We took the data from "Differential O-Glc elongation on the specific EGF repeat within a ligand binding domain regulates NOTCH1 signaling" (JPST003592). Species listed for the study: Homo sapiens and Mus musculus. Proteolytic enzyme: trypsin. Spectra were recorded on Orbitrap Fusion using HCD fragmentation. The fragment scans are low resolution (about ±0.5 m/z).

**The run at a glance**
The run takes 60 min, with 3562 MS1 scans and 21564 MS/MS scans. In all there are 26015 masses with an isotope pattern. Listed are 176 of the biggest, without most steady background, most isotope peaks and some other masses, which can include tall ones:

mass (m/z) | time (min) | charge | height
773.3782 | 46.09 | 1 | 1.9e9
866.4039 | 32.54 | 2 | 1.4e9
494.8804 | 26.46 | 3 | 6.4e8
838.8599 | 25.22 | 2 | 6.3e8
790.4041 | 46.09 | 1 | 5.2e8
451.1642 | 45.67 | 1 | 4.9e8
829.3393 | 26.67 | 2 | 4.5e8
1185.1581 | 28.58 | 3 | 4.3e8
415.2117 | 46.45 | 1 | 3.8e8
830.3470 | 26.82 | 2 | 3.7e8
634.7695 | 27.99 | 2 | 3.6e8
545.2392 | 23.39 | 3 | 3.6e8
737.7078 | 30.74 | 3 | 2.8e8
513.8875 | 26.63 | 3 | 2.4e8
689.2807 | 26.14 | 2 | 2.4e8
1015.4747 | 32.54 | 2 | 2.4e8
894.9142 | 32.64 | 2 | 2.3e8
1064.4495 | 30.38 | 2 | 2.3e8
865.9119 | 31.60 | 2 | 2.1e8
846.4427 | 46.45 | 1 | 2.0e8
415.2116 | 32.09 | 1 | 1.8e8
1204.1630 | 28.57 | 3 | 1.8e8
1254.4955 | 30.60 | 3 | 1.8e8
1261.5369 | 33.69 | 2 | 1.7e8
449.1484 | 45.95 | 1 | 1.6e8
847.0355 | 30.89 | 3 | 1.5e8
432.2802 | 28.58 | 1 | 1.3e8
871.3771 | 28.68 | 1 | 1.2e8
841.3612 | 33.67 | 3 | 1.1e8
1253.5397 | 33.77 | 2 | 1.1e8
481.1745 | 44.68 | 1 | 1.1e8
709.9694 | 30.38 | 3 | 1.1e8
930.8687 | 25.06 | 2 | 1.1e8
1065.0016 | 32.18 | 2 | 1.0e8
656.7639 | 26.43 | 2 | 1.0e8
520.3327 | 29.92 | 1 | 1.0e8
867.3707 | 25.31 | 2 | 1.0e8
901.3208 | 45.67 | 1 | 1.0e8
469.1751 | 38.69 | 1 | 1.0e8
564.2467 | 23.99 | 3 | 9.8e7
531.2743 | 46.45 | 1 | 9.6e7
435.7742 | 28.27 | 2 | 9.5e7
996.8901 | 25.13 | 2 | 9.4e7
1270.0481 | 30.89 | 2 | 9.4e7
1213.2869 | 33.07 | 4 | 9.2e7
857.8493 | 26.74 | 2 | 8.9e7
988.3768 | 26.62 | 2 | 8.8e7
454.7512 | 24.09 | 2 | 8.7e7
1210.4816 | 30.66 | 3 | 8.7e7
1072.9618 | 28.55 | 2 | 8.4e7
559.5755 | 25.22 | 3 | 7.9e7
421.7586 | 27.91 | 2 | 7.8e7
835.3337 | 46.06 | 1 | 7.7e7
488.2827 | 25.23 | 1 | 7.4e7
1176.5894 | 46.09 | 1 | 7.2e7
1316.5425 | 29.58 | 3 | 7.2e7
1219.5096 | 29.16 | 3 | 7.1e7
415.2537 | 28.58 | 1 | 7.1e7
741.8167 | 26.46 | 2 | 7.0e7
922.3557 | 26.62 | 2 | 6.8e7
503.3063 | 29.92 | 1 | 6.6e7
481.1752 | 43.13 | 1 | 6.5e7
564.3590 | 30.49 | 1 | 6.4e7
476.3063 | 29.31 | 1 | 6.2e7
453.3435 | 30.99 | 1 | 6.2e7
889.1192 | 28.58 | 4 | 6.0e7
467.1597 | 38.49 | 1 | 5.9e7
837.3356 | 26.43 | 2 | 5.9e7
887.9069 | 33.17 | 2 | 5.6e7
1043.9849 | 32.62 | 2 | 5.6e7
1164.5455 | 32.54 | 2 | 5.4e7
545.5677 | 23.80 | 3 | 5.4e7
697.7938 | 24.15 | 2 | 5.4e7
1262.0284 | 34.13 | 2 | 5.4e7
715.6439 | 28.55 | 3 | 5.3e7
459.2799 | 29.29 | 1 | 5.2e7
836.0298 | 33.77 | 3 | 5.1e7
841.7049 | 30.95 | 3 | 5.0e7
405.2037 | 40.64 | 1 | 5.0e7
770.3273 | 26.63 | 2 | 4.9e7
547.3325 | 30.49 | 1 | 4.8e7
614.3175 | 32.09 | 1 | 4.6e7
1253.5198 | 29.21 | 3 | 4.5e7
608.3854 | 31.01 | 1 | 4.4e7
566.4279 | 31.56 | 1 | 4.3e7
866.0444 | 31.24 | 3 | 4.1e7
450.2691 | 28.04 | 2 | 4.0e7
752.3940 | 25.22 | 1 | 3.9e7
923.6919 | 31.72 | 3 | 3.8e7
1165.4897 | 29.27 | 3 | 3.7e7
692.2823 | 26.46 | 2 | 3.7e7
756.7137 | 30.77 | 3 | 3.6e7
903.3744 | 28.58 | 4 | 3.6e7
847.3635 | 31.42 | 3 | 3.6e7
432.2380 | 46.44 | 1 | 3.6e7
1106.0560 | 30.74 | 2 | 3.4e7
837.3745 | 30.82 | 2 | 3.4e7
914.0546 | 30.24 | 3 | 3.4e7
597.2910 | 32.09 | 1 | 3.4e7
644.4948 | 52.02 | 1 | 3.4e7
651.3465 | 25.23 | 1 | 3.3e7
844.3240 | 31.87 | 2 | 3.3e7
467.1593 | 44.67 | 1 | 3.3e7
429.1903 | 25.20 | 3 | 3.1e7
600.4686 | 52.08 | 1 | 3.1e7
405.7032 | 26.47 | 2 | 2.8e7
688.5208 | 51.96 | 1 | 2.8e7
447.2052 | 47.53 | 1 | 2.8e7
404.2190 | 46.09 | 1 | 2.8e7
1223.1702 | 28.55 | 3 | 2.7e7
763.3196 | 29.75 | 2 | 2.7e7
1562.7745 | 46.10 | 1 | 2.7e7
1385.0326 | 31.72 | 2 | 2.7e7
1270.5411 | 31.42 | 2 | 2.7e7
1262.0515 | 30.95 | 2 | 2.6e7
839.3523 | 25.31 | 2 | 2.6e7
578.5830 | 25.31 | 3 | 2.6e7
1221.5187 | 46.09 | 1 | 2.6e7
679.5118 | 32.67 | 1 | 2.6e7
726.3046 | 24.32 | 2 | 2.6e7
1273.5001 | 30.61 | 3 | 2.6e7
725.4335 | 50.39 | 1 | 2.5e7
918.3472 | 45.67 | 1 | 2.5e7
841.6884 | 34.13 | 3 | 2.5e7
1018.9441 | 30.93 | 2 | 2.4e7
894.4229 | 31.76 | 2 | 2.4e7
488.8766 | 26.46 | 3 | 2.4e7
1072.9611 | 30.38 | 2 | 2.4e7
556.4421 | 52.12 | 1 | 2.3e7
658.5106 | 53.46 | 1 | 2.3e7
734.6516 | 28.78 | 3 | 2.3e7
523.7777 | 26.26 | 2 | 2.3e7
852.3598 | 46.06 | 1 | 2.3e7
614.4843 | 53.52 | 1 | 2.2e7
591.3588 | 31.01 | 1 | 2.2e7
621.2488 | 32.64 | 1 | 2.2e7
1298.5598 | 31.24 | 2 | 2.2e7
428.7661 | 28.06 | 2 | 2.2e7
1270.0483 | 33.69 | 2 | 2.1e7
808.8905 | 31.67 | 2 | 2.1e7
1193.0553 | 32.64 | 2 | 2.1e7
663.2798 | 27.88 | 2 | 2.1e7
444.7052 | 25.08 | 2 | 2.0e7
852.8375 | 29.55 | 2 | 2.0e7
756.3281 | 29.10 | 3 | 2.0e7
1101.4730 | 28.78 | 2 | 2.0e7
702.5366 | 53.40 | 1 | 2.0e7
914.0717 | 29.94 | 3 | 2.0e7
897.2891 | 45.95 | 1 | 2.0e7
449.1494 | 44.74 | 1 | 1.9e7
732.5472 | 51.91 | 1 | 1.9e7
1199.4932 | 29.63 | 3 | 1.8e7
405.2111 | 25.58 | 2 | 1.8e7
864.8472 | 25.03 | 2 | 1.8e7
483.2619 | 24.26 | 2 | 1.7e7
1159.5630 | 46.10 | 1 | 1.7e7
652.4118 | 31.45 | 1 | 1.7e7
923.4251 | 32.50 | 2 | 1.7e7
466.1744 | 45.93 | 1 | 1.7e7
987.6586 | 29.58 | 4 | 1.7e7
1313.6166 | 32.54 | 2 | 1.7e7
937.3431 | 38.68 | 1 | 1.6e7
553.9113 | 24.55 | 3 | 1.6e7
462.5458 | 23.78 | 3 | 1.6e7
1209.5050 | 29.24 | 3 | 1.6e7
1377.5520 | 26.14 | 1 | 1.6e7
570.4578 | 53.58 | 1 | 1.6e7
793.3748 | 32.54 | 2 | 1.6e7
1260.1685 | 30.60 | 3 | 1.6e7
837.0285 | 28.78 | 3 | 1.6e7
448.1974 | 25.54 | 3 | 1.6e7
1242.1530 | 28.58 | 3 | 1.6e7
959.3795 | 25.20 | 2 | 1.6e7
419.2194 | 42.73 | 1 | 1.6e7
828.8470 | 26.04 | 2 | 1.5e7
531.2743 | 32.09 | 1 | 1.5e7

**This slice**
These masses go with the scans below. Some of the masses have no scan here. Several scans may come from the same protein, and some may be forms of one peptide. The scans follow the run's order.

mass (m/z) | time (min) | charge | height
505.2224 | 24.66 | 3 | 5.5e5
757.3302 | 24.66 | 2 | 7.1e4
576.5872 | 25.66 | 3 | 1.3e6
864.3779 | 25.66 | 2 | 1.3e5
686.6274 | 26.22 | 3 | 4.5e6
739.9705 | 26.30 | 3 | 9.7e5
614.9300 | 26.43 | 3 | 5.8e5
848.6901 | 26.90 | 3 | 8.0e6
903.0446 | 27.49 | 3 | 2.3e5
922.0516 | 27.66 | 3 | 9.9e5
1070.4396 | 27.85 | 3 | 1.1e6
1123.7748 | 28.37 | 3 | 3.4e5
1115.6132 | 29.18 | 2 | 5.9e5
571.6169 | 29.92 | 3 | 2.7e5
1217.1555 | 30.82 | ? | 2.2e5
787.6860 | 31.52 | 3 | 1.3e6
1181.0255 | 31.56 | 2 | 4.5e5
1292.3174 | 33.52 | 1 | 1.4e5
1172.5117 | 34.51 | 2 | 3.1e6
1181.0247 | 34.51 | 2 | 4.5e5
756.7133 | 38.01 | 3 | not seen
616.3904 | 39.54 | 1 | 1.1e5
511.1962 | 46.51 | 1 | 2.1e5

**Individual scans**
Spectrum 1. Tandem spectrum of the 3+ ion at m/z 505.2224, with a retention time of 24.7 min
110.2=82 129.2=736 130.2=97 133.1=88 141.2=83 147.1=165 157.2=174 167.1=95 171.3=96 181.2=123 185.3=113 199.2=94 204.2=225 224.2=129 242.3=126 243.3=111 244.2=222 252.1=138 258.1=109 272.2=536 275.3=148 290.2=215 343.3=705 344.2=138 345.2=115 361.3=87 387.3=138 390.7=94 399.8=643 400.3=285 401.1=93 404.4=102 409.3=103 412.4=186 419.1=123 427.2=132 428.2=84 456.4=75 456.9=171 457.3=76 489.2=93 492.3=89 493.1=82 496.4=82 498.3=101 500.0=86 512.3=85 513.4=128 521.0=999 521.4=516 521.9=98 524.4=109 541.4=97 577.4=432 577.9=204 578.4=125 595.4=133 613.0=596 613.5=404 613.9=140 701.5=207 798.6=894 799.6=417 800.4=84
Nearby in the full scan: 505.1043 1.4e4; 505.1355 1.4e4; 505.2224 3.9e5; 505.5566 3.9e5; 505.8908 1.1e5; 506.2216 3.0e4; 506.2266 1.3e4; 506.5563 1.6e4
Leading candidate: EC[Carbamidomethyl]ALGANPC[Carbamidomethyl]EHAGK
Chance of being right: 0.99
Peak identities:
mz,ion
110.2,immonium H
129.2,y(1)-H2O
147.1,y(1)
204.2,y(2)
275.3,y(3)
290.2,b(2)
343.3,b(3)-H2O
361.3,b(3)
399.8,y(7) 2+
412.4,y(4)
456.4,b(4)-H2O
456.9,y(8) 2+
492.3,y(9) 2+
513.4,b(5)-H2O
521.0,y(10) 2+
524.4,y(5)-NH3
541.4,y(5)
577.4,y(11) 2+
613.0,y(12) 2+
701.5,y(6)
798.6,y(7)
799.6,y(7) iso1

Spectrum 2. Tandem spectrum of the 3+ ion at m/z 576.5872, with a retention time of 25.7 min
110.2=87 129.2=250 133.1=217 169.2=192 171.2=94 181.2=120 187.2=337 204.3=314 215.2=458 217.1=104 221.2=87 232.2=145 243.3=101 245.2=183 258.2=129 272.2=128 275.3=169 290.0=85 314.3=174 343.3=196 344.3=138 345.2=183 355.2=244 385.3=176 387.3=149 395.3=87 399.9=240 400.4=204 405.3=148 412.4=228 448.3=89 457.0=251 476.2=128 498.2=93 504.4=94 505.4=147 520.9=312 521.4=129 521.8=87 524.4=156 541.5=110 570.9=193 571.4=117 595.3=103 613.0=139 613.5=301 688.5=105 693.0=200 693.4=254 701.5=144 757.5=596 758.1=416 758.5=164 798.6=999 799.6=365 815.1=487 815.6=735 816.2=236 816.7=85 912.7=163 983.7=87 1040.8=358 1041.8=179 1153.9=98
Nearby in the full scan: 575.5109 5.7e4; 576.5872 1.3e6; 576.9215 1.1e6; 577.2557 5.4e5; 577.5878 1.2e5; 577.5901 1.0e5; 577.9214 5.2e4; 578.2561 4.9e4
Against scan 1, this peptide measures about 214.09 Da heavier. Shared peaks include scan 1's y(2), y(3), y(4), y(5), y(6), y(7), y(10) 2+ and y(12) 2+. Moved by the same mass: scan 1's b(2) to 504.4 (b(4) here).
Leading candidate: VDEC[Carbamidomethyl]ALGANPC[Carbamidomethyl]EHAGK
Chance of being right: 0.99
Peak identities:
mz,ion
110.2,immonium H
187.2,a(2)
204.3,y(2)
215.2,b(2)
258.2,y(3)-NH3
275.3,y(3)
395.3,y(4)-NH3
399.9,y(7) 2+ or b(8)-H2O 2+
412.4,y(4)
457.0,y(8) 2+ or b(9)-H2O 2+
504.4,b(4)
505.4,b(10)-H2O 2+ or y(14) 3+
520.9,y(10) 2+
524.4,y(5)-NH3
541.5,y(5)
570.9,parent-H2O 3+
613.0,y(12) 2+
688.5,b(6)
693.0,y(13) 2+
701.5,y(6)
757.5,y(14) 2+
798.6,y(7)
799.6,y(7) iso1
815.1,y(15) 2+
983.7,y(9)
1040.8,y(10)
1041.8,y(10) iso1
1153.9,y(11)

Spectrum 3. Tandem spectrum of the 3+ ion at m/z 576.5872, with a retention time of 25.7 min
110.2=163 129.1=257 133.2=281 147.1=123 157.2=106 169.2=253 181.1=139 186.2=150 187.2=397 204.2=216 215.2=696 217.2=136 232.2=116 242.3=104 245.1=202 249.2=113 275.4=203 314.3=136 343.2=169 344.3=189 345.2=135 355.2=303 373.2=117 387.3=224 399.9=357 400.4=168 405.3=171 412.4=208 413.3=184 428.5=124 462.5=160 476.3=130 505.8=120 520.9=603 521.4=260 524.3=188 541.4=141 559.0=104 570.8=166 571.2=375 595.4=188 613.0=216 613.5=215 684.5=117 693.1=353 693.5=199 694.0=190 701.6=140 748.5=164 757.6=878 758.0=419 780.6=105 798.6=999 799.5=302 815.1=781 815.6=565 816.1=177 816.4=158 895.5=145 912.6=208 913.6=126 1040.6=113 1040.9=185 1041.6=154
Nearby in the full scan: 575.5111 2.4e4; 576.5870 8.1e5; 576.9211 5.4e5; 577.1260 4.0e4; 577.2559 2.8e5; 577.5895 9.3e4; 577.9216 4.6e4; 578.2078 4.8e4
Same precursor as scan 2 and at about the same time. The peaks in common include that scan's y(6), y(7), y(10), y(10) 2+, y(12) 2+, y(13) 2+, y(14) 2+ and y(15) 2+.
Leading candidate: VDEC[Carbamidomethyl]ALGANPC[Carbamidomethyl]EHAGK
Chance of being right: 0.99
Peak identities:
mz,ion
110.2,immonium H
147.1,y(1)
186.2,y(2)-H2O
187.2,a(2)
204.2,y(2)
215.2,b(2)
275.4,y(3)
344.3,b(3)
399.9,b(8)-H2O 2+ or y(7) 2+
412.4,y(4)
462.5,y(13) 3+
520.9,y(10) 2+
541.4,y(5)
570.8,parent-H2O 3+
613.0,y(12) 2+
693.1,y(13) 2+
701.6,y(6)
757.6,y(14) 2+
798.6,y(7)
799.5,y(7) iso1
815.1,y(15) 2+
912.6,y(8)
913.6,y(8) iso1
1040.6,y(10)

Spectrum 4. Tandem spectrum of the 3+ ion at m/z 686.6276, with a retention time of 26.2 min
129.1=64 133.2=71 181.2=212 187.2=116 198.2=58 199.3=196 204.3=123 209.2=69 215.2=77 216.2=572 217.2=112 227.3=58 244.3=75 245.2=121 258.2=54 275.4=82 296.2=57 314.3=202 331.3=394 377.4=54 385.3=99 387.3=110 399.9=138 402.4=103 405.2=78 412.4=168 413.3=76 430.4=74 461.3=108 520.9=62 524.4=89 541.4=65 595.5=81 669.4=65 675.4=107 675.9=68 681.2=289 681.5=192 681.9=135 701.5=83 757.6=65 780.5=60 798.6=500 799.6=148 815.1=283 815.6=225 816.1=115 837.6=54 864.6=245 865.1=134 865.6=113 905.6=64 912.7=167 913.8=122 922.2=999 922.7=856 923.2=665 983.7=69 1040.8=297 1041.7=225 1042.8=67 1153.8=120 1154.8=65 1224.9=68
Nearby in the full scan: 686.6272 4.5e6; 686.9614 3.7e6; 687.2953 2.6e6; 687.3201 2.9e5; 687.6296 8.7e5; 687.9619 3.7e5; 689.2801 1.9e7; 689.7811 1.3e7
Relative to scan 2, this peptide measures about 330.12 Da heavier. Shared peaks include scan 2's y(4), y(5), y(6), y(7), y(9), y(10) 2+, y(11) and y(14) 2+.
Leading candidate: SQDVDEC[Carbamidomethyl]ALGANPC[Carbamidomethyl]EHAGK
Chance of being right: 0.99
Peak identities:
mz,ion
187.2,y(2)-NH3
198.2,b(2)-H2O
199.3,b(2)-NH3
204.3,y(2)
216.2,b(2)
258.2,y(3)-NH3
275.4,y(3)
314.3,b(3)-NH3
331.3,b(3)
399.9,y(7) 2+
412.4,y(4)
430.4,b(4)
520.9,y(10) 2+
524.4,y(5)-NH3
541.4,y(5)
701.5,y(6)
757.6,y(14) 2+
780.5,y(7)-H2O
798.6,y(7)
799.6,y(7) iso1
815.1,y(15) 2+ or b(15)-H2O 2+
864.6,y(16) 2+
905.6,b(8)
922.2,y(17) 2+
983.7,y(9)
1153.8,y(11)
1154.8,y(11) iso1
1224.9,y(12)

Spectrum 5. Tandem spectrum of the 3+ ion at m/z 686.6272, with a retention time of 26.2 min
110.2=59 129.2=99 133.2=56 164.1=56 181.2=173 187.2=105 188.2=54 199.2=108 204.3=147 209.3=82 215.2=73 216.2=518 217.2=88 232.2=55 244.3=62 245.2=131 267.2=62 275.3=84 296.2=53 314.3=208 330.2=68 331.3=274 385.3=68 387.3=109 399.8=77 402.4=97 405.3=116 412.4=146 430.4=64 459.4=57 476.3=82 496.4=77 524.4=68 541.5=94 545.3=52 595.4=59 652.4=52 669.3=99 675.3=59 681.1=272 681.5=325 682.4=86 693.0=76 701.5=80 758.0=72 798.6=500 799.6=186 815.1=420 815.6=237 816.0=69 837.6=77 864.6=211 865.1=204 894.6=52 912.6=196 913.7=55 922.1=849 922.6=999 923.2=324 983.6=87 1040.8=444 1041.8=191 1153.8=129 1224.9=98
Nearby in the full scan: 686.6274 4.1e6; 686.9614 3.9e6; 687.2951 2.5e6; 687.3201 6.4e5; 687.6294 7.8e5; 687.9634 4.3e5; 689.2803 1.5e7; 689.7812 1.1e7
Same precursor as scan 4 and at about the same time. Shared peaks include that scan's y(6), y(7), y(7) 2+, y(9), y(11), y(12), y(16) 2+ and y(17) 2+.
Leading candidate: SQDVDEC[Carbamidomethyl]ALGANPC[Carbamidomethyl]EHAGK
Chance of being right: 0.99
Peak identities:
mz,ion
110.2,immonium H
129.2,y(1)-H2O
187.2,y(2)-NH3
199.2,b(2)-NH3
204.3,y(2)
216.2,b(2)
275.3,y(3)
314.3,b(3)-NH3
331.3,b(3)
399.8,y(7) 2+
402.4,a(4)
412.4,y(4)
430.4,b(4)
524.4,y(5)-NH3
541.5,y(5)
545.3,b(5)
681.1,parent-H2O 3+
693.0,y(13) 2+
701.5,y(6)
798.6,y(7)
799.6,y(7) iso1
815.1,y(15) 2+
864.6,y(16) 2+
894.6,y(8)-H2O
912.6,y(8)
913.7,y(8) iso1
922.1,y(17) 2+
983.6,y(9)
1040.8,y(10)
1041.8,y(10) iso1
1153.8,y(11)
1224.9,y(12)

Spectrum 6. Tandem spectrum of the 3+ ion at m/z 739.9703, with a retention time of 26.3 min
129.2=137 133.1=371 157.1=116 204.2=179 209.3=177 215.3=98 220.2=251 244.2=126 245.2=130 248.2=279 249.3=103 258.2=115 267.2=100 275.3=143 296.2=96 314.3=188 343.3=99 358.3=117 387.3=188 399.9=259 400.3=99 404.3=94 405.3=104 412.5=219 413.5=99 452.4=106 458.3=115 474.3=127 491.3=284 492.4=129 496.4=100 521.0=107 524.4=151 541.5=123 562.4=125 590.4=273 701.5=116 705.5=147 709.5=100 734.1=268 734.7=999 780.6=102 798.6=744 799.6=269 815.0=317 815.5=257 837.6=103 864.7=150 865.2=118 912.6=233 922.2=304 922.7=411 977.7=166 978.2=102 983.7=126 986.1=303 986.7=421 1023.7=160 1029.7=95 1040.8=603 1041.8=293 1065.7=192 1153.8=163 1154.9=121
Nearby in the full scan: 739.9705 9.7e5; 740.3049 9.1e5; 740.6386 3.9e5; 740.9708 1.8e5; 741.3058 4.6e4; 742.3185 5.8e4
Against scan 4, the neutral mass is about 160.03 Da heavier. The peaks in common include that scan's y(6), y(7), y(7) 2+, y(9), y(10) 2+, y(11), y(16) 2+ and y(17) 2+. Shifted by that mass: that scan's b(3) to 491.3 (b(4) here), b(4) to 590.4 (b(5) here), b(8) to 1065.7 (b(9) here).
Leading candidate: C[Carbamidomethyl]SQDVDEC[Carbamidomethyl]ALGANPC[Carbamidomethyl]EHAGK
Chance of being right: 0.99
Peak identities:
mz,ion
133.1,a(1)
204.2,y(2)
220.2,a(2)
248.2,b(2)
275.3,y(3)
399.9,y(7) 2+
412.5,y(4)
474.3,b(4)-NH3
491.3,b(4)
521.0,y(10) 2+
541.5,y(5)
562.4,a(5)
590.4,b(5)
701.5,y(6)
705.5,b(6)
734.1,parent-H2O 3+
798.6,y(7)
799.6,y(7) iso1
815.0,y(15) 2+
864.7,y(16) 2+
912.6,y(8)
922.2,y(17) 2+
983.7,y(9)
986.1,y(18) 2+
1029.7,y(19) 2+
1040.8,y(10)
1041.8,y(10) iso1
1065.7,b(9)
1153.8,y(11)
1154.9,y(11) iso1

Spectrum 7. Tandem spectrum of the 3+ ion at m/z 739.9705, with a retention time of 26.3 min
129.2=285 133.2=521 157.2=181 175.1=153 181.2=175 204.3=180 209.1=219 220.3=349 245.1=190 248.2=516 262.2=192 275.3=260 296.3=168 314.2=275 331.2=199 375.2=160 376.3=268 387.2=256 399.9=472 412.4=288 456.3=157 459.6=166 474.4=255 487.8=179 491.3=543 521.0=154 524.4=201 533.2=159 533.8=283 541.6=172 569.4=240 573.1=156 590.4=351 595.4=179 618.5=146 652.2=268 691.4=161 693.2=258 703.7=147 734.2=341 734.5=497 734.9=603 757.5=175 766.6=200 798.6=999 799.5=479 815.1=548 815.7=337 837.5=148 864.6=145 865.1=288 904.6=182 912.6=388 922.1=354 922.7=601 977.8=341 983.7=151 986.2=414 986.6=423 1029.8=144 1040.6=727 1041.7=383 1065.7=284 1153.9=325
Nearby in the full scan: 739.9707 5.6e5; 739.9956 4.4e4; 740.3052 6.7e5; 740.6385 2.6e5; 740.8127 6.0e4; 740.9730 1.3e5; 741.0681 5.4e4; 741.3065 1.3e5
Same precursor as scan 6 and at about the same time. Shared peaks include scan 6's y(10), y(10) 2+, y(11), y(15) 2+, y(16) 2+, y(17) 2+, y(18) 2+ and y(19) 2+.
Leading candidate: C[Carbamidomethyl]SQDVDEC[Carbamidomethyl]ALGANPC[Carbamidomethyl]EHAGK
Chance of being right: 0.99
Peak identities:
mz,ion
133.2,a(1)
204.3,y(2)
220.3,a(2)
248.2,b(2)
275.3,y(3)
376.3,b(3)
399.9,y(7) 2+
412.4,y(4)
491.3,b(4)
521.0,y(10) 2+
524.4,y(5)-NH3
590.4,b(5)
618.5,b(11) 2+
693.2,y(13) 2+
734.2,parent-H2O 3+
757.5,y(14) 2+
798.6,y(7)
799.5,y(7) iso1
815.1,y(15) 2+
864.6,y(16) 2+
912.6,y(8)
922.1,y(17) 2+
983.7,y(9)
986.2,y(18) 2+
1029.8,y(19) 2+
1040.6,y(10)
1041.7,y(10) iso1
1153.9,y(11)

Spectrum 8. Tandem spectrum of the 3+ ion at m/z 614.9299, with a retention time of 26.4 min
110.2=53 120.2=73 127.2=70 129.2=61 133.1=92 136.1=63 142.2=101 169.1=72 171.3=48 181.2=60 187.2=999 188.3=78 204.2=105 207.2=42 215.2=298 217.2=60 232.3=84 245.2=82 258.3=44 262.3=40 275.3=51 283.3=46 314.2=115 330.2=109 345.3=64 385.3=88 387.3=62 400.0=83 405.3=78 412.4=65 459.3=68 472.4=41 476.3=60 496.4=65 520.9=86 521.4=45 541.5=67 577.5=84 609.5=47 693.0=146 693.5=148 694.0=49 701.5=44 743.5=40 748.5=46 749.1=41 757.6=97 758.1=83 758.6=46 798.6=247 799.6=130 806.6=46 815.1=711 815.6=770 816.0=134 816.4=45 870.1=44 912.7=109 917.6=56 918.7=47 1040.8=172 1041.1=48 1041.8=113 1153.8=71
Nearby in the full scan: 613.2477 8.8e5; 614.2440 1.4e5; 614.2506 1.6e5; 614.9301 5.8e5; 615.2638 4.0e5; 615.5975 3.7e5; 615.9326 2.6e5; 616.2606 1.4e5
Compared with scan 2, this peptide measures about 115.03 Da heavier. Shared peaks include scan 2's y(6), y(7), y(10), y(10) 2+, y(11), y(13) 2+, y(14) 2+ and y(15) 2+. Moved by the same mass: that scan's b(2) to 330.2 (b(3) here).
Leading candidate: DVDEC[Carbamidomethyl]ALGANPC[Carbamidomethyl]EHAGK
Chance of being right: 0.99
Peak identities:
mz,ion
110.2,immonium H
187.2,a(2)
204.2,y(2)
215.2,b(2)
258.3,y(3)-NH3
275.3,y(3)
330.2,b(3)
385.3,y(11) 3+
400.0,y(7) 2+
412.4,y(4)
459.3,b(4)
520.9,y(10) 2+
541.5,y(5)
577.5,y(11) 2+
693.0,y(13) 2+
701.5,y(6)
757.6,y(14) 2+
798.6,y(7)
799.6,y(7) iso1
815.1,y(15) 2+
912.7,y(8)
1040.8,y(10)
1153.8,y(11)

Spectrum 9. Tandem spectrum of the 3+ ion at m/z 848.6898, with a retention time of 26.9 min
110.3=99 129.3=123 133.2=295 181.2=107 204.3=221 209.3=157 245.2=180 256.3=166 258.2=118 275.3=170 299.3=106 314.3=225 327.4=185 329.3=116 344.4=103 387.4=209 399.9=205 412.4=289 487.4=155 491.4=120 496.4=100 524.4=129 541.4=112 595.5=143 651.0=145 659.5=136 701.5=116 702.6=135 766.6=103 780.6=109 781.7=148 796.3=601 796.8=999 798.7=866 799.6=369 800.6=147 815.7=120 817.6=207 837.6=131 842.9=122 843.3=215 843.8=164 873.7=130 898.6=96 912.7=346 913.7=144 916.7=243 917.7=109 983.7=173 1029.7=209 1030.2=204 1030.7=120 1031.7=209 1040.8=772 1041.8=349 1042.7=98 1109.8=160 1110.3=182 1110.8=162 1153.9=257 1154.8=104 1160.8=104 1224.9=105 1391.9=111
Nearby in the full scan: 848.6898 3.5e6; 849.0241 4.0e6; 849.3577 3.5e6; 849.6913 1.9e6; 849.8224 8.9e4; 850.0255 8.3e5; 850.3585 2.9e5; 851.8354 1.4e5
Compared with scan 7, this peptide measures about 326.16 Da heavier. Shared peaks include scan 7's y(4), y(7), y(7) 2+, y(8), y(9), y(10), y(11) and y(19) 2+. Shifted by that mass: that scan's b(3) to 702.6 (b(7) here), b(4) to 817.6 (b(8) here), b(5) to 916.7 (b(9) here).
Leading candidate: TGPAC[Carbamidomethyl]SQDVDEC[Carbamidomethyl]ALGANPC[Carbamidomethyl]EHAGK
Chance of being right: 0.99
Peak identities:
mz,ion
110.3,immonium H
204.3,y(2)
256.3,b(3)
275.3,y(3)
327.4,b(4)
399.9,y(7) 2+
412.4,y(4)
487.4,b(5)
524.4,y(5)-NH3
541.4,y(5)
701.5,y(6)
702.6,b(7)
780.6,y(7)-H2O
796.3,y(22) 3+
798.7,y(7)
799.6,y(7) iso1
817.6,b(8)
898.6,b(9)-H2O
912.7,y(8)
913.7,y(8) iso1
916.7,b(9)
917.7,b(9) iso1
983.7,y(9)
1029.7,y(19) 2+
1031.7,b(10)
1040.8,y(10)
1041.8,y(10) iso1
1109.8,y(20) 2+
1153.9,y(11)
1154.8,y(11) iso1
1160.8,b(11)
1224.9,y(12)
1391.9,b(13)

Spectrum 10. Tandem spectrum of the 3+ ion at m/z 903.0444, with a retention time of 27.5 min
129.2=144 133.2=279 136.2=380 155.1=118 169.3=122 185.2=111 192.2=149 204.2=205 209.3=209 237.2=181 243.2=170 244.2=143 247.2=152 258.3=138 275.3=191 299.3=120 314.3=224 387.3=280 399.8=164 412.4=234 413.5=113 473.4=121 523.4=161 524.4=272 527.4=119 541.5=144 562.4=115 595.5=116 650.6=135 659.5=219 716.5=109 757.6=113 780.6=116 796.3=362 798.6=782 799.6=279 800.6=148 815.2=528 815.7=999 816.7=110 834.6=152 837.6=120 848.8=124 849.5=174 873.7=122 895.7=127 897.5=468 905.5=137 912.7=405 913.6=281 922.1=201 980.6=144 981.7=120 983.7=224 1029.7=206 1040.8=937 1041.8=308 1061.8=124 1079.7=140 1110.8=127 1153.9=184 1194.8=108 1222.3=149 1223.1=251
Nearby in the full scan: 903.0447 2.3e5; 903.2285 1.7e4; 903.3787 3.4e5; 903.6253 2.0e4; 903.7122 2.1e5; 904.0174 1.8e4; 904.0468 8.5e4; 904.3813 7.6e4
Compared with scan 9, the neutral mass is about 163.06 Da heavier. Shared peaks include that scan's y(5), y(7), y(8), y(9), y(10), y(11), y(19) 2+ and y(22) 3+. Moved by the same mass: that scan's b(5) to 650.6 (b(6) here), b(8) to 980.6 (b(9) here), b(9) to 1079.7 (b(10) here), b(10) to 1194.8 (b(11) here).
Leading candidate: YTGPAC[Carbamidomethyl]SQDVDEC[Carbamidomethyl]ALGANPC[Carbamidomethyl]EHAGK
Chance of being right: 0.99
Peak identities:
mz,ion
136.2,immonium Y
204.2,y(2)
258.3,y(3)-NH3
275.3,y(3)
412.4,y(4)
541.5,y(5)
650.6,b(6)
757.6,y(14) 2+
780.6,y(7)-H2O
796.3,y(22) 3+
798.6,y(7)
799.6,y(7) iso1
815.2,y(15) 2+
834.6,b(15) 2+
897.5,parent-H2O 3+
912.7,y(8)
913.6,y(8) iso1
922.1,y(17) 2+
980.6,b(9)
983.7,y(9)
1029.7,y(19) 2+
1040.8,y(10)
1041.8,y(10) iso1
1061.8,b(10)-H2O
1079.7,b(10)
1153.9,y(11)
1194.8,b(11)
1222.3,y(23) 2+

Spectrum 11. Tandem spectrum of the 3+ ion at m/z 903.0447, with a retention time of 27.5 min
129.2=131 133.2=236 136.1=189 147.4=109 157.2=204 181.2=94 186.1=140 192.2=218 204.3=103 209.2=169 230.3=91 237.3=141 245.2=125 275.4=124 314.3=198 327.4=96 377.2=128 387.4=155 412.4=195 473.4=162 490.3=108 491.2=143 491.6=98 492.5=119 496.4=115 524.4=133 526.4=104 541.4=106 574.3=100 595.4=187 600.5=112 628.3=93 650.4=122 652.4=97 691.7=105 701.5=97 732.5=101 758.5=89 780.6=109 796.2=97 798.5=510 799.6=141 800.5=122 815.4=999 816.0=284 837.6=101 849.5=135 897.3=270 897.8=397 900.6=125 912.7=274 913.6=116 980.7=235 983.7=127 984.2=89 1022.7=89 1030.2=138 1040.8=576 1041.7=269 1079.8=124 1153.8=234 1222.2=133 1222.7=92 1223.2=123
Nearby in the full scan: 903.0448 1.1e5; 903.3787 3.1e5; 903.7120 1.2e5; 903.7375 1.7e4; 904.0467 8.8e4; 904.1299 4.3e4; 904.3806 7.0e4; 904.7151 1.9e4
The same precursor as scan 10 and at about the same time. Shared peaks include scan 10's y(4), y(5), y(7), y(8), y(9), y(10), y(11) and y(23) 2+.
Leading candidate: YTGPAC[Carbamidomethyl]SQDVDEC[Carbamidomethyl]ALGANPC[Carbamidomethyl]EHAGK
Chance of being right: 0.99
Peak identities:
mz,ion
147.4,y(1)
204.3,y(2)
275.4,y(3)
412.4,y(4)
490.3,b(5)
492.5,y(9) 2+
541.4,y(5)
650.4,b(6)
701.5,y(6)
780.6,y(7)-H2O
798.5,y(7)
799.6,y(7) iso1
912.7,y(8)
913.6,y(8) iso1
980.7,b(9)
983.7,y(9)
1022.7,y(10)-H2O
1040.8,y(10)
1041.7,y(10) iso1
1079.8,b(10)
1153.8,y(11)
1222.2,y(23) 2+

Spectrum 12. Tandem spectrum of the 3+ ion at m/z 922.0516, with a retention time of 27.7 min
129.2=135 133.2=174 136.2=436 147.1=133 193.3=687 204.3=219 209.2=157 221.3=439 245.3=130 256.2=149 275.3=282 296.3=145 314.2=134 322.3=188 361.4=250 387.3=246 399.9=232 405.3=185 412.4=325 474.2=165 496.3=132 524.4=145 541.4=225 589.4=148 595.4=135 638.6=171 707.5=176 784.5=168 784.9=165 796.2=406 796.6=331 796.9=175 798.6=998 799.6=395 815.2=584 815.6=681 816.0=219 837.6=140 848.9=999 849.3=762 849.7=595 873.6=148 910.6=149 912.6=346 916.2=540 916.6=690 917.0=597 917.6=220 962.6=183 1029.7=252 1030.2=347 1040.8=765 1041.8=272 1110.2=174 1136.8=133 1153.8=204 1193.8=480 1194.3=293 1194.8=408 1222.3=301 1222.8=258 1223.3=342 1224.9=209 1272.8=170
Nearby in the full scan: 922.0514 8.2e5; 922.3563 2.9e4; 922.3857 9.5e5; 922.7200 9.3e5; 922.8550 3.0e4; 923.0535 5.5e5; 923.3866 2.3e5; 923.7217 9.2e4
Relative to scan 11, this peptide measures about 57.02 Da heavier. Shared peaks include that scan's y(3), y(4), y(5), y(7), y(8), y(10), y(11) and y(23) 2+. Shifted by that mass: that scan's b(6) to 707.5 (b(7) here).
Leading candidate: GYTGPAC[Carbamidomethyl]SQDVDEC[Carbamidomethyl]ALGANPC[Carbamidomethyl]EHAGK
Chance of being right: 0.99
Peak identities:
mz,ion
129.2,y(1)-H2O
136.2,immonium Y
147.1,y(1)
193.3,a(2)
204.3,y(2)
221.3,b(2)
275.3,y(3)
322.3,b(3)
361.4,b(4)-H2O
399.9,y(7) 2+
412.4,y(4)
524.4,y(5)-NH3
541.4,y(5)
707.5,b(7)
796.2,y(22) 3+
798.6,y(7)
799.6,y(7) iso1
815.2,y(15) 2+
848.9,y(24) 3+
912.6,y(8)
916.2,parent-H2O 3+
1029.7,y(19) 2+
1040.8,y(10)
1041.8,y(10) iso1
1153.8,y(11)
1193.8,y(22) 2+
1222.3,y(23) 2+
1224.9,y(12)

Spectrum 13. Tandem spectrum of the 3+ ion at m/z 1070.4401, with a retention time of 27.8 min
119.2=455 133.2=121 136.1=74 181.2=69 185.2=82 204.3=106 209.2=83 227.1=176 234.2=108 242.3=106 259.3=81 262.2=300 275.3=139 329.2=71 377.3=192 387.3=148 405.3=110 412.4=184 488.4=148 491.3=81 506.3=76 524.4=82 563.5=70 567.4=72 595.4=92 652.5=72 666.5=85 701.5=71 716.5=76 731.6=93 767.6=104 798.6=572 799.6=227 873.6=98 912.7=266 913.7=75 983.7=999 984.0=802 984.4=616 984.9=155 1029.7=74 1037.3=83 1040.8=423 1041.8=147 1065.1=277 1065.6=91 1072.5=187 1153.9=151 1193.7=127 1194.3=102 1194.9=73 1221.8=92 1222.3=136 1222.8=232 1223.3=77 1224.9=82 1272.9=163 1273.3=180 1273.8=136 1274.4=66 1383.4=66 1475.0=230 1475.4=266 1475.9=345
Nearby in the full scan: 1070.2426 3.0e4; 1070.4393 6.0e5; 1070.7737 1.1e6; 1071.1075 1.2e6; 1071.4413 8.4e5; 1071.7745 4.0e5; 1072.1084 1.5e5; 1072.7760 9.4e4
Compared with scan 12, this peptide measures about 445.17 Da heavier. Recurring here: scan 12's y(7), y(8), y(10), y(11), y(12), y(19) 2+, y(22) 2+ and y(23) 2+. Shifted by that mass: scan 12's b(2) to 666.5 (b(6) here), b(3) to 767.6 (b(7) here).
Leading candidate: TC[Carbamidomethyl]PSGYTGPAC[Carbamidomethyl]SQDVDEC[Carbamidomethyl]ALGANPC[Carbamidomethyl]EHAGK
Chance of being right: 0.99
Peak identities:
mz,ion
136.1,immonium Y
204.3,y(2)
262.2,b(2)
275.3,y(3)
412.4,y(4)
666.5,b(6)
701.5,y(6)
767.6,b(7)
798.6,y(7)
799.6,y(7) iso1
912.7,y(8)
983.7,y(9)
1029.7,y(19) 2+
1040.8,y(10)
1041.8,y(10) iso1
1153.9,y(11)
1193.7,y(22) 2+
1221.8,b(12)-H2O
1222.3,y(23) 2+
1224.9,y(12)
1272.9,y(24) 2+
1475.0,y(28) 2+

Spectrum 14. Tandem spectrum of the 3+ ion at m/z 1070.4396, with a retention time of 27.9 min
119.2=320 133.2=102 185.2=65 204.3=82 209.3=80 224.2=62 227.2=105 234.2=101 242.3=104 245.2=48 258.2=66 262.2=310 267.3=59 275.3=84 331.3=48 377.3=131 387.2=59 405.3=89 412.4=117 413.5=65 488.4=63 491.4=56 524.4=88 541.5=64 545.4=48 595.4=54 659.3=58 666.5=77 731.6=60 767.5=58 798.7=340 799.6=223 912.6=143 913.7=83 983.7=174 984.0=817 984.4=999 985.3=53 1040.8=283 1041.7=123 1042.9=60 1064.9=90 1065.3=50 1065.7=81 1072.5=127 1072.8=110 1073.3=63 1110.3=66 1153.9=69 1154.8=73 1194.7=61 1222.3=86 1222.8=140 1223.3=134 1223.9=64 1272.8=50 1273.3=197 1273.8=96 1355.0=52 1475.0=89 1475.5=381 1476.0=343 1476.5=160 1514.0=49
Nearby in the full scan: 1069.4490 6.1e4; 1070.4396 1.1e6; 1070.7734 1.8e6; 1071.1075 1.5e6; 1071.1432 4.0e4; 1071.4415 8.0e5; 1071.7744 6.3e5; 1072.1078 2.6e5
Same precursor as scan 13 and at about the same time. The peaks in common include scan 13's y(4), y(7), y(8), y(9), y(10), y(23) 2+, y(24) 2+ and y(28) 2+.
Leading candidate: TC[Carbamidomethyl]PSGYTGPAC[Carbamidomethyl]SQDVDEC[Carbamidomethyl]ALGANPC[Carbamidomethyl]EHAGK
Chance of being right: 0.90
Peak identities:
mz,ion
204.3,y(2)
234.2,a(2)
258.2,y(3)-NH3
262.2,b(2)
275.3,y(3)
331.3,a(3)
412.4,y(4)
524.4,y(5)-NH3
541.5,y(5)
666.5,b(6)
767.5,b(7)
798.7,y(7)
799.6,y(7) iso1
912.6,y(8)
983.7,y(9)
984.4,b(18)-H2O 2+
1040.8,y(10)
1041.7,y(10) iso1
1064.9,parent-H2O 3+
1222.3,y(23) 2+
1272.8,y(24) 2+
1475.0,y(28) 2+
1514.0,y(14)

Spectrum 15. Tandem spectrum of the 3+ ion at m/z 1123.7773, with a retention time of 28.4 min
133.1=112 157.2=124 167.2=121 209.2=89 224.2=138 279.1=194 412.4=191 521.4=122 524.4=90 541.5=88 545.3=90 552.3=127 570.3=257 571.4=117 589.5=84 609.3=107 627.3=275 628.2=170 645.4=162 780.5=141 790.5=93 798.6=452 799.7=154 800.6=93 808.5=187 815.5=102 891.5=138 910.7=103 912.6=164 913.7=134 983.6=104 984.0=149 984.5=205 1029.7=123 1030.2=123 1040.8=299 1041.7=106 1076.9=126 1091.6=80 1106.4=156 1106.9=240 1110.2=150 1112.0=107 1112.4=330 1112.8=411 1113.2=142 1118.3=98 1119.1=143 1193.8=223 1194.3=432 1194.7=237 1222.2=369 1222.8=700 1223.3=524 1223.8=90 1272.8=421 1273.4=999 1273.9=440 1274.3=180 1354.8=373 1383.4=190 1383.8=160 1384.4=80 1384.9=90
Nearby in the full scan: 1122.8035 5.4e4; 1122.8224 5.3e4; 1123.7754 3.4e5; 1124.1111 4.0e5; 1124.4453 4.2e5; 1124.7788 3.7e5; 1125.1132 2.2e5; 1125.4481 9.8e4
Compared with scan 13, the neutral mass is about 160.01 Da heavier. The peaks in common include that scan's y(7), y(8), y(9), y(10), y(19) 2+, y(22) 2+, y(23) 2+ and y(24) 2+.
Leading candidate: C[Carbamidomethyl]TC[Carbamidomethyl]PSGYTGPAC[Carbamidomethyl]SQDVDEC[Carbamidomethyl]ALGANPC[Carbamidomethyl]EHAGK
Chance of being right: 0.90
Peak identities:
mz,ion
133.1,a(1)
412.4,y(4)
524.4,y(5)-NH3
541.5,y(5)
645.4,b(6)-H2O
780.5,y(7)-H2O
798.6,y(7)
799.7,y(7) iso1
808.5,b(7)-H2O
912.6,y(8)
983.6,y(9)
984.5,b(9)
1029.7,y(19) 2+
1040.8,y(10)
1041.7,y(10) iso1
1193.8,y(22) 2+
1194.3,b(22) 2+
1222.2,y(23) 2+
1272.8,y(24) 2+

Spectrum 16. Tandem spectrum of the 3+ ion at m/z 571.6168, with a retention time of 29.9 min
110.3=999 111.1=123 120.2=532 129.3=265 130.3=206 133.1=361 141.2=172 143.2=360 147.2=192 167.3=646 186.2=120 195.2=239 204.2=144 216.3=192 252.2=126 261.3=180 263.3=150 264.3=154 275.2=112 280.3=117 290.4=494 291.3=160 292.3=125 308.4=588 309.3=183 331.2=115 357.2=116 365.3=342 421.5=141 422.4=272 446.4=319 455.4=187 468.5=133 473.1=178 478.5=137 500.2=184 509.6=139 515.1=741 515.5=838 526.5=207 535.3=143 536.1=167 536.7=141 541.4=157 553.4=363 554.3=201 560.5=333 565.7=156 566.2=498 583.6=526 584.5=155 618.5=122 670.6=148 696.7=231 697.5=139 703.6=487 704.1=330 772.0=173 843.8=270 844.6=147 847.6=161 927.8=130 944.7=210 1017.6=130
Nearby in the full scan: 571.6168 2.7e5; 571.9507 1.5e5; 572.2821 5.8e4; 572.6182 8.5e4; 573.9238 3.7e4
Leading candidate: no peptide assigned

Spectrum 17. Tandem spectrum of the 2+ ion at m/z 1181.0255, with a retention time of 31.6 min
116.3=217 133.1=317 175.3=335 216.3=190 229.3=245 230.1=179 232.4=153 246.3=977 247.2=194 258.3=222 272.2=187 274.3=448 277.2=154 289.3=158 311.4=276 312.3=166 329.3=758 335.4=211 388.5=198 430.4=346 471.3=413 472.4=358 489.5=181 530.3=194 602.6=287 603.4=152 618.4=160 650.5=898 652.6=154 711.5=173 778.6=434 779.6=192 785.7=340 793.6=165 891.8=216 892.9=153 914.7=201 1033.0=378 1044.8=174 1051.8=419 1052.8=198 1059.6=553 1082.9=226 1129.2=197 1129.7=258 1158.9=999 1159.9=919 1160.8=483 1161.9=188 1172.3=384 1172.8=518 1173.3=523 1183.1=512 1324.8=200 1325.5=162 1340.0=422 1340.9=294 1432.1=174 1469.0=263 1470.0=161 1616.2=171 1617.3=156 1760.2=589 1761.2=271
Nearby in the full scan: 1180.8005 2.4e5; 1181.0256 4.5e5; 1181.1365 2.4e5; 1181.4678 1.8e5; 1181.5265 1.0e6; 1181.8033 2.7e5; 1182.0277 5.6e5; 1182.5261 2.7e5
Leading candidate: C[Carbamidomethyl]INTLGSFEC[Carbamidomethyl]QC[Carbamidomethyl]LQGYTGPR
Chance of being right: 0.50
Not ruled out: C[Carbamidomethyl]LNTLGSFEC[Carbamidomethyl]QC[Carbamidomethyl]LQGYTGPR (0.50)
I/L variants: identical fragment masses.
Peak identities under the best match:
mz,ion
133.1,a(1)
175.3,y(1)
246.3,a(2)
272.2,y(2)
274.3,b(2)
311.4,y(3)-H2O
329.3,y(3)
388.5,b(3)
430.4,y(4)
471.3,b(4)-H2O
489.5,b(4)
602.6,b(5)
650.5,y(6)
778.6,y(7)
779.6,y(7) iso1
891.8,y(8)
892.9,y(8) iso1
1044.8,y(18) 2+
1051.8,y(9)
1052.8,y(9) iso1
1172.3,parent-H2O 2+
1340.0,y(11)
1340.9,y(11) iso1
1469.0,y(12)
1470.0,y(12) iso1
1760.2,y(15)
1761.2,y(15) iso1

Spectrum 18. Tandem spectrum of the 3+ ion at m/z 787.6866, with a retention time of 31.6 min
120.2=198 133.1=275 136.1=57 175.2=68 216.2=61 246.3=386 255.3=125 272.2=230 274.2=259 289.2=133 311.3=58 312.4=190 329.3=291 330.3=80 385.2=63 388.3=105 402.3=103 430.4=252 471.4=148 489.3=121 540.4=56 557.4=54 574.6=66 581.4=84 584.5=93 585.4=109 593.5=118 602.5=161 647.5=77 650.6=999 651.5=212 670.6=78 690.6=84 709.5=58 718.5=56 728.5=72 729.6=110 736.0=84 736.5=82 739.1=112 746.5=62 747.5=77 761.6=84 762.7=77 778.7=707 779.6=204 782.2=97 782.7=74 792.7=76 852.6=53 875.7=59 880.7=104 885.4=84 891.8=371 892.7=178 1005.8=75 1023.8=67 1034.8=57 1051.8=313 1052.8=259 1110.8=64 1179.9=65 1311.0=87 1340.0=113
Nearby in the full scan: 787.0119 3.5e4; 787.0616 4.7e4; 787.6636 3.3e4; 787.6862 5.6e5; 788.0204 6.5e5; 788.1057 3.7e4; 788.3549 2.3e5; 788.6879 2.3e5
Leading candidate: C[Carbamidomethyl]INTLGSFEC[Carbamidomethyl]QC[Carbamidomethyl]LQGYTGPR
Chance of being right: 0.50
Not ruled out: C[Carbamidomethyl]LNTLGSFEC[Carbamidomethyl]QC[Carbamidomethyl]LQGYTGPR (0.50)
I/L variants: identical fragment masses.
Peak identities under the best match:
mz,ion
120.2,immonium F
133.1,a(1)
136.1,immonium Y
175.2,y(1)
246.3,a(2)
255.3,y(2)-NH3
272.2,y(2)
274.2,b(2)
311.3,y(3)-H2O
312.4,y(3)-NH3
329.3,y(3)
388.3,b(3)
430.4,y(4)
471.4,b(4)-H2O
489.3,b(4)
574.6,a(5)
584.5,b(5)-H2O
585.4,b(5)-NH3
593.5,y(5)
602.5,b(5)
650.6,y(6)
651.5,y(6) iso1
670.6,y(11) 2+
718.5,a(7)
728.5,b(7)-H2O
729.6,b(7)-NH3
736.0,b(12) 2+
746.5,b(7)
761.6,y(7)-NH3
778.7,y(7)
779.6,y(7) iso1
792.7,b(13) 2+
875.7,b(8)-H2O
880.7,y(15) 2+
891.8,y(8)
892.7,y(8) iso1
1051.8,y(9)
1052.8,y(9) iso1
1179.9,y(10)
1340.0,y(11)

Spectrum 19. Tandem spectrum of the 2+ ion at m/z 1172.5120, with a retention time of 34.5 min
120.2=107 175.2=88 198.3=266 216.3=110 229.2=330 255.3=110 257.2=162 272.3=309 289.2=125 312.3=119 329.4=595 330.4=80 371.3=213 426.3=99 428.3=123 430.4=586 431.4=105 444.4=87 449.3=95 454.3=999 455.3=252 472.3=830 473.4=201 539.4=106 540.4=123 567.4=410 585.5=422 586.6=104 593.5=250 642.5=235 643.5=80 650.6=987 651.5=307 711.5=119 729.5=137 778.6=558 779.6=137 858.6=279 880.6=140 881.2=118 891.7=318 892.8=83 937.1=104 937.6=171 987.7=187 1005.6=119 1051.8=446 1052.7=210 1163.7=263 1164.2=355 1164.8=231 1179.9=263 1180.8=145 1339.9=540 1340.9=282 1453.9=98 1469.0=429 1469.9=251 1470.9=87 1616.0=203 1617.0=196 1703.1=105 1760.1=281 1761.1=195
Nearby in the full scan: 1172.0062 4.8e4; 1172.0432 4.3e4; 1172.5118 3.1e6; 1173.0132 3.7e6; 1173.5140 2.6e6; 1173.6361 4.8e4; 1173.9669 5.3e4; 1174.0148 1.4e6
Leading candidate: C[Pyro-carbamidomethyl]INTLGSFEC[Carbamidomethyl]QC[Carbamidomethyl]LQGYTGPR
Chance of being right: 0.35
Not ruled out: C[Pyro-carbamidomethyl]LNTLGSFEC[Carbamidomethyl]QC[Carbamidomethyl]LQGYTGPR (0.35)
I/L variants: identical fragment masses.
Peak identities under the best match:
mz,ion
120.2,immonium F
229.2,a(2)
255.3,y(2)-NH3
257.2,b(2)
272.3,y(2)
312.3,y(3)-NH3
329.4,y(3)
371.3,b(3)
430.4,y(4)
431.4,y(4) iso1
444.4,a(4)
454.3,b(4)-H2O
472.3,b(4)
473.4,b(4) iso1
567.4,b(5)-H2O
585.5,b(5)
586.6,b(5) iso1
593.5,y(5)
642.5,b(6)
643.5,b(6) iso1
650.6,y(6)
651.5,y(6) iso1
711.5,b(7)-H2O
729.5,b(7)
778.6,y(7)
779.6,y(7) iso1
858.6,b(8)-H2O
880.6,y(15) 2+
891.7,y(8)
892.8,y(8) iso1
937.1,y(16) 2+
987.7,b(9)-H2O or y(17) 2+
1005.6,b(9)
1051.8,y(9)
1052.7,y(9) iso1
1163.7,parent-H2O 2+
1179.9,y(10)
1180.8,y(10) iso1
1339.9,y(11)
1340.9,y(11) iso1
1469.0,y(12)
1469.9,y(12) iso1
1616.0,y(13)
1617.0,y(13) iso1

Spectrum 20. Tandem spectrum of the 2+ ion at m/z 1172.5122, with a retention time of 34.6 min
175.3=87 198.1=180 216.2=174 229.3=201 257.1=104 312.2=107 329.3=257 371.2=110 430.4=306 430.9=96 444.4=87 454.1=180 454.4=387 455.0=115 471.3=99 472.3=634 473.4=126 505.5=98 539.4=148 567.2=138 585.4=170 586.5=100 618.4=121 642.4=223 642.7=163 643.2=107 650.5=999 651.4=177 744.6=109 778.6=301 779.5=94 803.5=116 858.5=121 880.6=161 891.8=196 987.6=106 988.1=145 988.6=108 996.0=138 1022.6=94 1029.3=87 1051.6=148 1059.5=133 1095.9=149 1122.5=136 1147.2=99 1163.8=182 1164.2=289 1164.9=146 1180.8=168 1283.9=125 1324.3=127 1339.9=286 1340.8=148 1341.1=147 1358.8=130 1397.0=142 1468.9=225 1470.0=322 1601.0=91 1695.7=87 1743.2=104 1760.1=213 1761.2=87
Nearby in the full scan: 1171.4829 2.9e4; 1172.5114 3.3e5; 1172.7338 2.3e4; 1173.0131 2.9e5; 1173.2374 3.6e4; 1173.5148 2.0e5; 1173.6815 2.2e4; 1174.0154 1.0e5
Leading candidate: C[Pyro-carbamidomethyl]INTLGSFEC[Carbamidomethyl]QC[Carbamidomethyl]LQGYTGPR
Chance of being right: 0.35
Not ruled out: C[Pyro-carbamidomethyl]LNTLGSFEC[Carbamidomethyl]QC[Carbamidomethyl]LQGYTGPR (0.35)
I/L variants: identical fragment masses.
Peak identities under the best match:
mz,ion
175.3,y(1)
229.3,a(2)
257.1,b(2)
329.3,y(3)
371.2,b(3)
430.4,y(4)
444.4,a(4)
454.4,b(4)-H2O
472.3,b(4)
473.4,b(4) iso1
585.4,b(5)
642.4,b(6)
650.5,y(6)
651.4,y(6) iso1
778.6,y(7)
779.5,y(7) iso1
858.5,b(8)-H2O
880.6,y(15) 2+
891.8,y(8)
987.6,b(9)-H2O
988.6,b(9)-NH3
1051.6,y(9)
1163.8,parent-H2O 2+
1339.9,y(11)
1340.8,y(11) iso1
1468.9,y(12)
1760.1,y(15)
1761.2,y(15) iso1

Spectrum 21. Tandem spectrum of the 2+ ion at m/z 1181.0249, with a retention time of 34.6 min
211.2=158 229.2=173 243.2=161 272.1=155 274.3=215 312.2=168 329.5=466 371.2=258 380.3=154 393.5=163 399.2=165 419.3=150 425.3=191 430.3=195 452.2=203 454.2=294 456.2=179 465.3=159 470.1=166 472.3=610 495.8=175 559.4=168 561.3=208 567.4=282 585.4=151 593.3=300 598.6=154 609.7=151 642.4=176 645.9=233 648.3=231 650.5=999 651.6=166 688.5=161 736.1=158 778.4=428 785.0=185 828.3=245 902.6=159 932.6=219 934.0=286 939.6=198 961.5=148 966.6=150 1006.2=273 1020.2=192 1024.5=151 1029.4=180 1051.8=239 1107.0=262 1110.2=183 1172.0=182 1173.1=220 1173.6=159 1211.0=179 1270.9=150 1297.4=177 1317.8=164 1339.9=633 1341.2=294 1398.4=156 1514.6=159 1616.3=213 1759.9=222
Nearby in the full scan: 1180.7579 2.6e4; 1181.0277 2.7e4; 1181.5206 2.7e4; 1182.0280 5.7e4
Leading candidate: C[Carbamidomethyl]INTLGSFEC[Carbamidomethyl]QC[Carbamidomethyl]LQGYTGPR
Chance of being right: 0.50
Not ruled out: C[Carbamidomethyl]LNTLGSFEC[Carbamidomethyl]QC[Carbamidomethyl]LQGYTGPR (0.50)
I/L variants: identical fragment masses.
Peak identities under the best match:
mz,ion
272.1,y(2)
274.3,b(2)
329.5,y(3)
371.2,b(3)-NH3
430.3,y(4)
472.3,b(4)-NH3
585.4,b(5)-NH3
593.3,y(5)
642.4,b(6)-NH3
650.5,y(6)
651.6,y(6) iso1
778.4,y(7)
1051.8,y(9)
1172.0,parent-H2O 2+
1339.9,y(11)
1759.9,y(15)

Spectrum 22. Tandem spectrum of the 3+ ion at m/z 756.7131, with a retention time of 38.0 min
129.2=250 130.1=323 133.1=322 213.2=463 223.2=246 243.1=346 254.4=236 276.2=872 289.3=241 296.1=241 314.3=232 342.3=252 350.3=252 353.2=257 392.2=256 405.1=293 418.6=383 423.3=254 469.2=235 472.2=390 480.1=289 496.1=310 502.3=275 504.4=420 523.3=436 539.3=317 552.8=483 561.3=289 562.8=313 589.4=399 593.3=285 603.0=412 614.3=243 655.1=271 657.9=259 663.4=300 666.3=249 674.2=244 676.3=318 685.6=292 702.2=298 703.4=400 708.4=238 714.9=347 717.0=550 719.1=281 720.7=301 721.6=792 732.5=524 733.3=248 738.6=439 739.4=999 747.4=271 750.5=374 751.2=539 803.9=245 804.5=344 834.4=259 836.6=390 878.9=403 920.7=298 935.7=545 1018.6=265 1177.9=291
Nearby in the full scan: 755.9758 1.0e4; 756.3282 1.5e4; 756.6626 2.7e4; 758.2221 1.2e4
Leading candidate: EVKPVGPDLELSEAENGVEEK
Chance of being right: 0.90
Peak identities:
mz,ion
129.2,y(1)-H2O
276.2,y(2)
405.1,y(3)
504.4,y(4)
561.3,y(5)
589.4,b(11) 2+
603.0,y(11) 2+
804.5,y(7)
935.7,b(9)
1177.9,b(11)

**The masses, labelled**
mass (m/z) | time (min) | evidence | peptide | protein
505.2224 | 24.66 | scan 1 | EC[Carbamidomethyl]ALGANPC[Carbamidomethyl]EHAGK | Notch1
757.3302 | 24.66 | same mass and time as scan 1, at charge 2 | EC[Carbamidomethyl]ALGANPC[Carbamidomethyl]EHAGK | Notch1
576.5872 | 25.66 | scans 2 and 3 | VDEC[Carbamidomethyl]ALGANPC[Carbamidomethyl]EHAGK | Notch1
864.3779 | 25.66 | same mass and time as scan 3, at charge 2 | VDEC[Carbamidomethyl]ALGANPC[Carbamidomethyl]EHAGK | Notch1
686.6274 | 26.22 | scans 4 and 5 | SQDVDEC[Carbamidomethyl]ALGANPC[Carbamidomethyl]EHAGK | Notch1
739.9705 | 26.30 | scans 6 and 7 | C[Carbamidomethyl]SQDVDEC[Carbamidomethyl]ALGANPC[Carbamidomethyl]EHAGK | Notch1
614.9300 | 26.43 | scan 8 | DVDEC[Carbamidomethyl]ALGANPC[Carbamidomethyl]EHAGK | Notch1
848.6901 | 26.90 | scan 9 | TGPAC[Carbamidomethyl]SQDVDEC[Carbamidomethyl]ALGANPC[Carbamidomethyl]EHAGK | Notch1
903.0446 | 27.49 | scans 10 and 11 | YTGPAC[Carbamidomethyl]SQDVDEC[Carbamidomethyl]ALGANPC[Carbamidomethyl]EHAGK | Notch1
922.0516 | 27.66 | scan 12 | GYTGPAC[Carbamidomethyl]SQDVDEC[Carbamidomethyl]ALGANPC[Carbamidomethyl]EHAGK | Notch1
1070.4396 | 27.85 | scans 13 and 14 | TC[Carbamidomethyl]PSGYTGPAC[Carbamidomethyl]SQDVDEC[Carbamidomethyl]ALGANPC[Carbamidomethyl]EHAGK | Notch1
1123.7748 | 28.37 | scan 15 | C[Carbamidomethyl]TC[Carbamidomethyl]PSGYTGPAC[Carbamidomethyl]SQDVDEC[Carbamidomethyl]ALGANPC[Carbamidomethyl]EHAGK | Notch1
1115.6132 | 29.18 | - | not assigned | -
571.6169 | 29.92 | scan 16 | not assigned | -
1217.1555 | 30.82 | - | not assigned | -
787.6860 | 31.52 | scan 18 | C[Carbamidomethyl]INTLGSFEC[Carbamidomethyl]QC[Carbamidomethyl]LQGYTGPR (I or L uncertain) | Notch1
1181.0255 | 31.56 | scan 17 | C[Carbamidomethyl]INTLGSFEC[Carbamidomethyl]QC[Carbamidomethyl]LQGYTGPR (I or L uncertain) | Notch1
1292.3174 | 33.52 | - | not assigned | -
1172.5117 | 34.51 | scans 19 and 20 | C[Pyro-carbamidomethyl]INTLGSFEC[Carbamidomethyl]QC[Carbamidomethyl]LQGYTGPR (only a guess) | Notch1, if the peptide is right
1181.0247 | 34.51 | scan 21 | C[Carbamidomethyl]INTLGSFEC[Carbamidomethyl]QC[Carbamidomethyl]LQGYTGPR (I or L uncertain) | Notch1
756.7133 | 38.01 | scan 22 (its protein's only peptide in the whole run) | EVKPVGPDLELSEAENGVEEK | GRAMD2B (rests on one peptide)
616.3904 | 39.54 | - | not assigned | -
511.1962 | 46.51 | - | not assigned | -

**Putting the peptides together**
- Scans 1, 2, 3, 4, 5, 6, 7, 8, 9, 10, 11, 12, 13, 14, 15, 17, 18 and 21: 11 peptides of Neurogenic locus notch homolog protein 1 (Notch1, Q01705, Mus musculus). These scans cover residues 398-448 of its 2531 residues. Scans 19 and 20 may belong here too.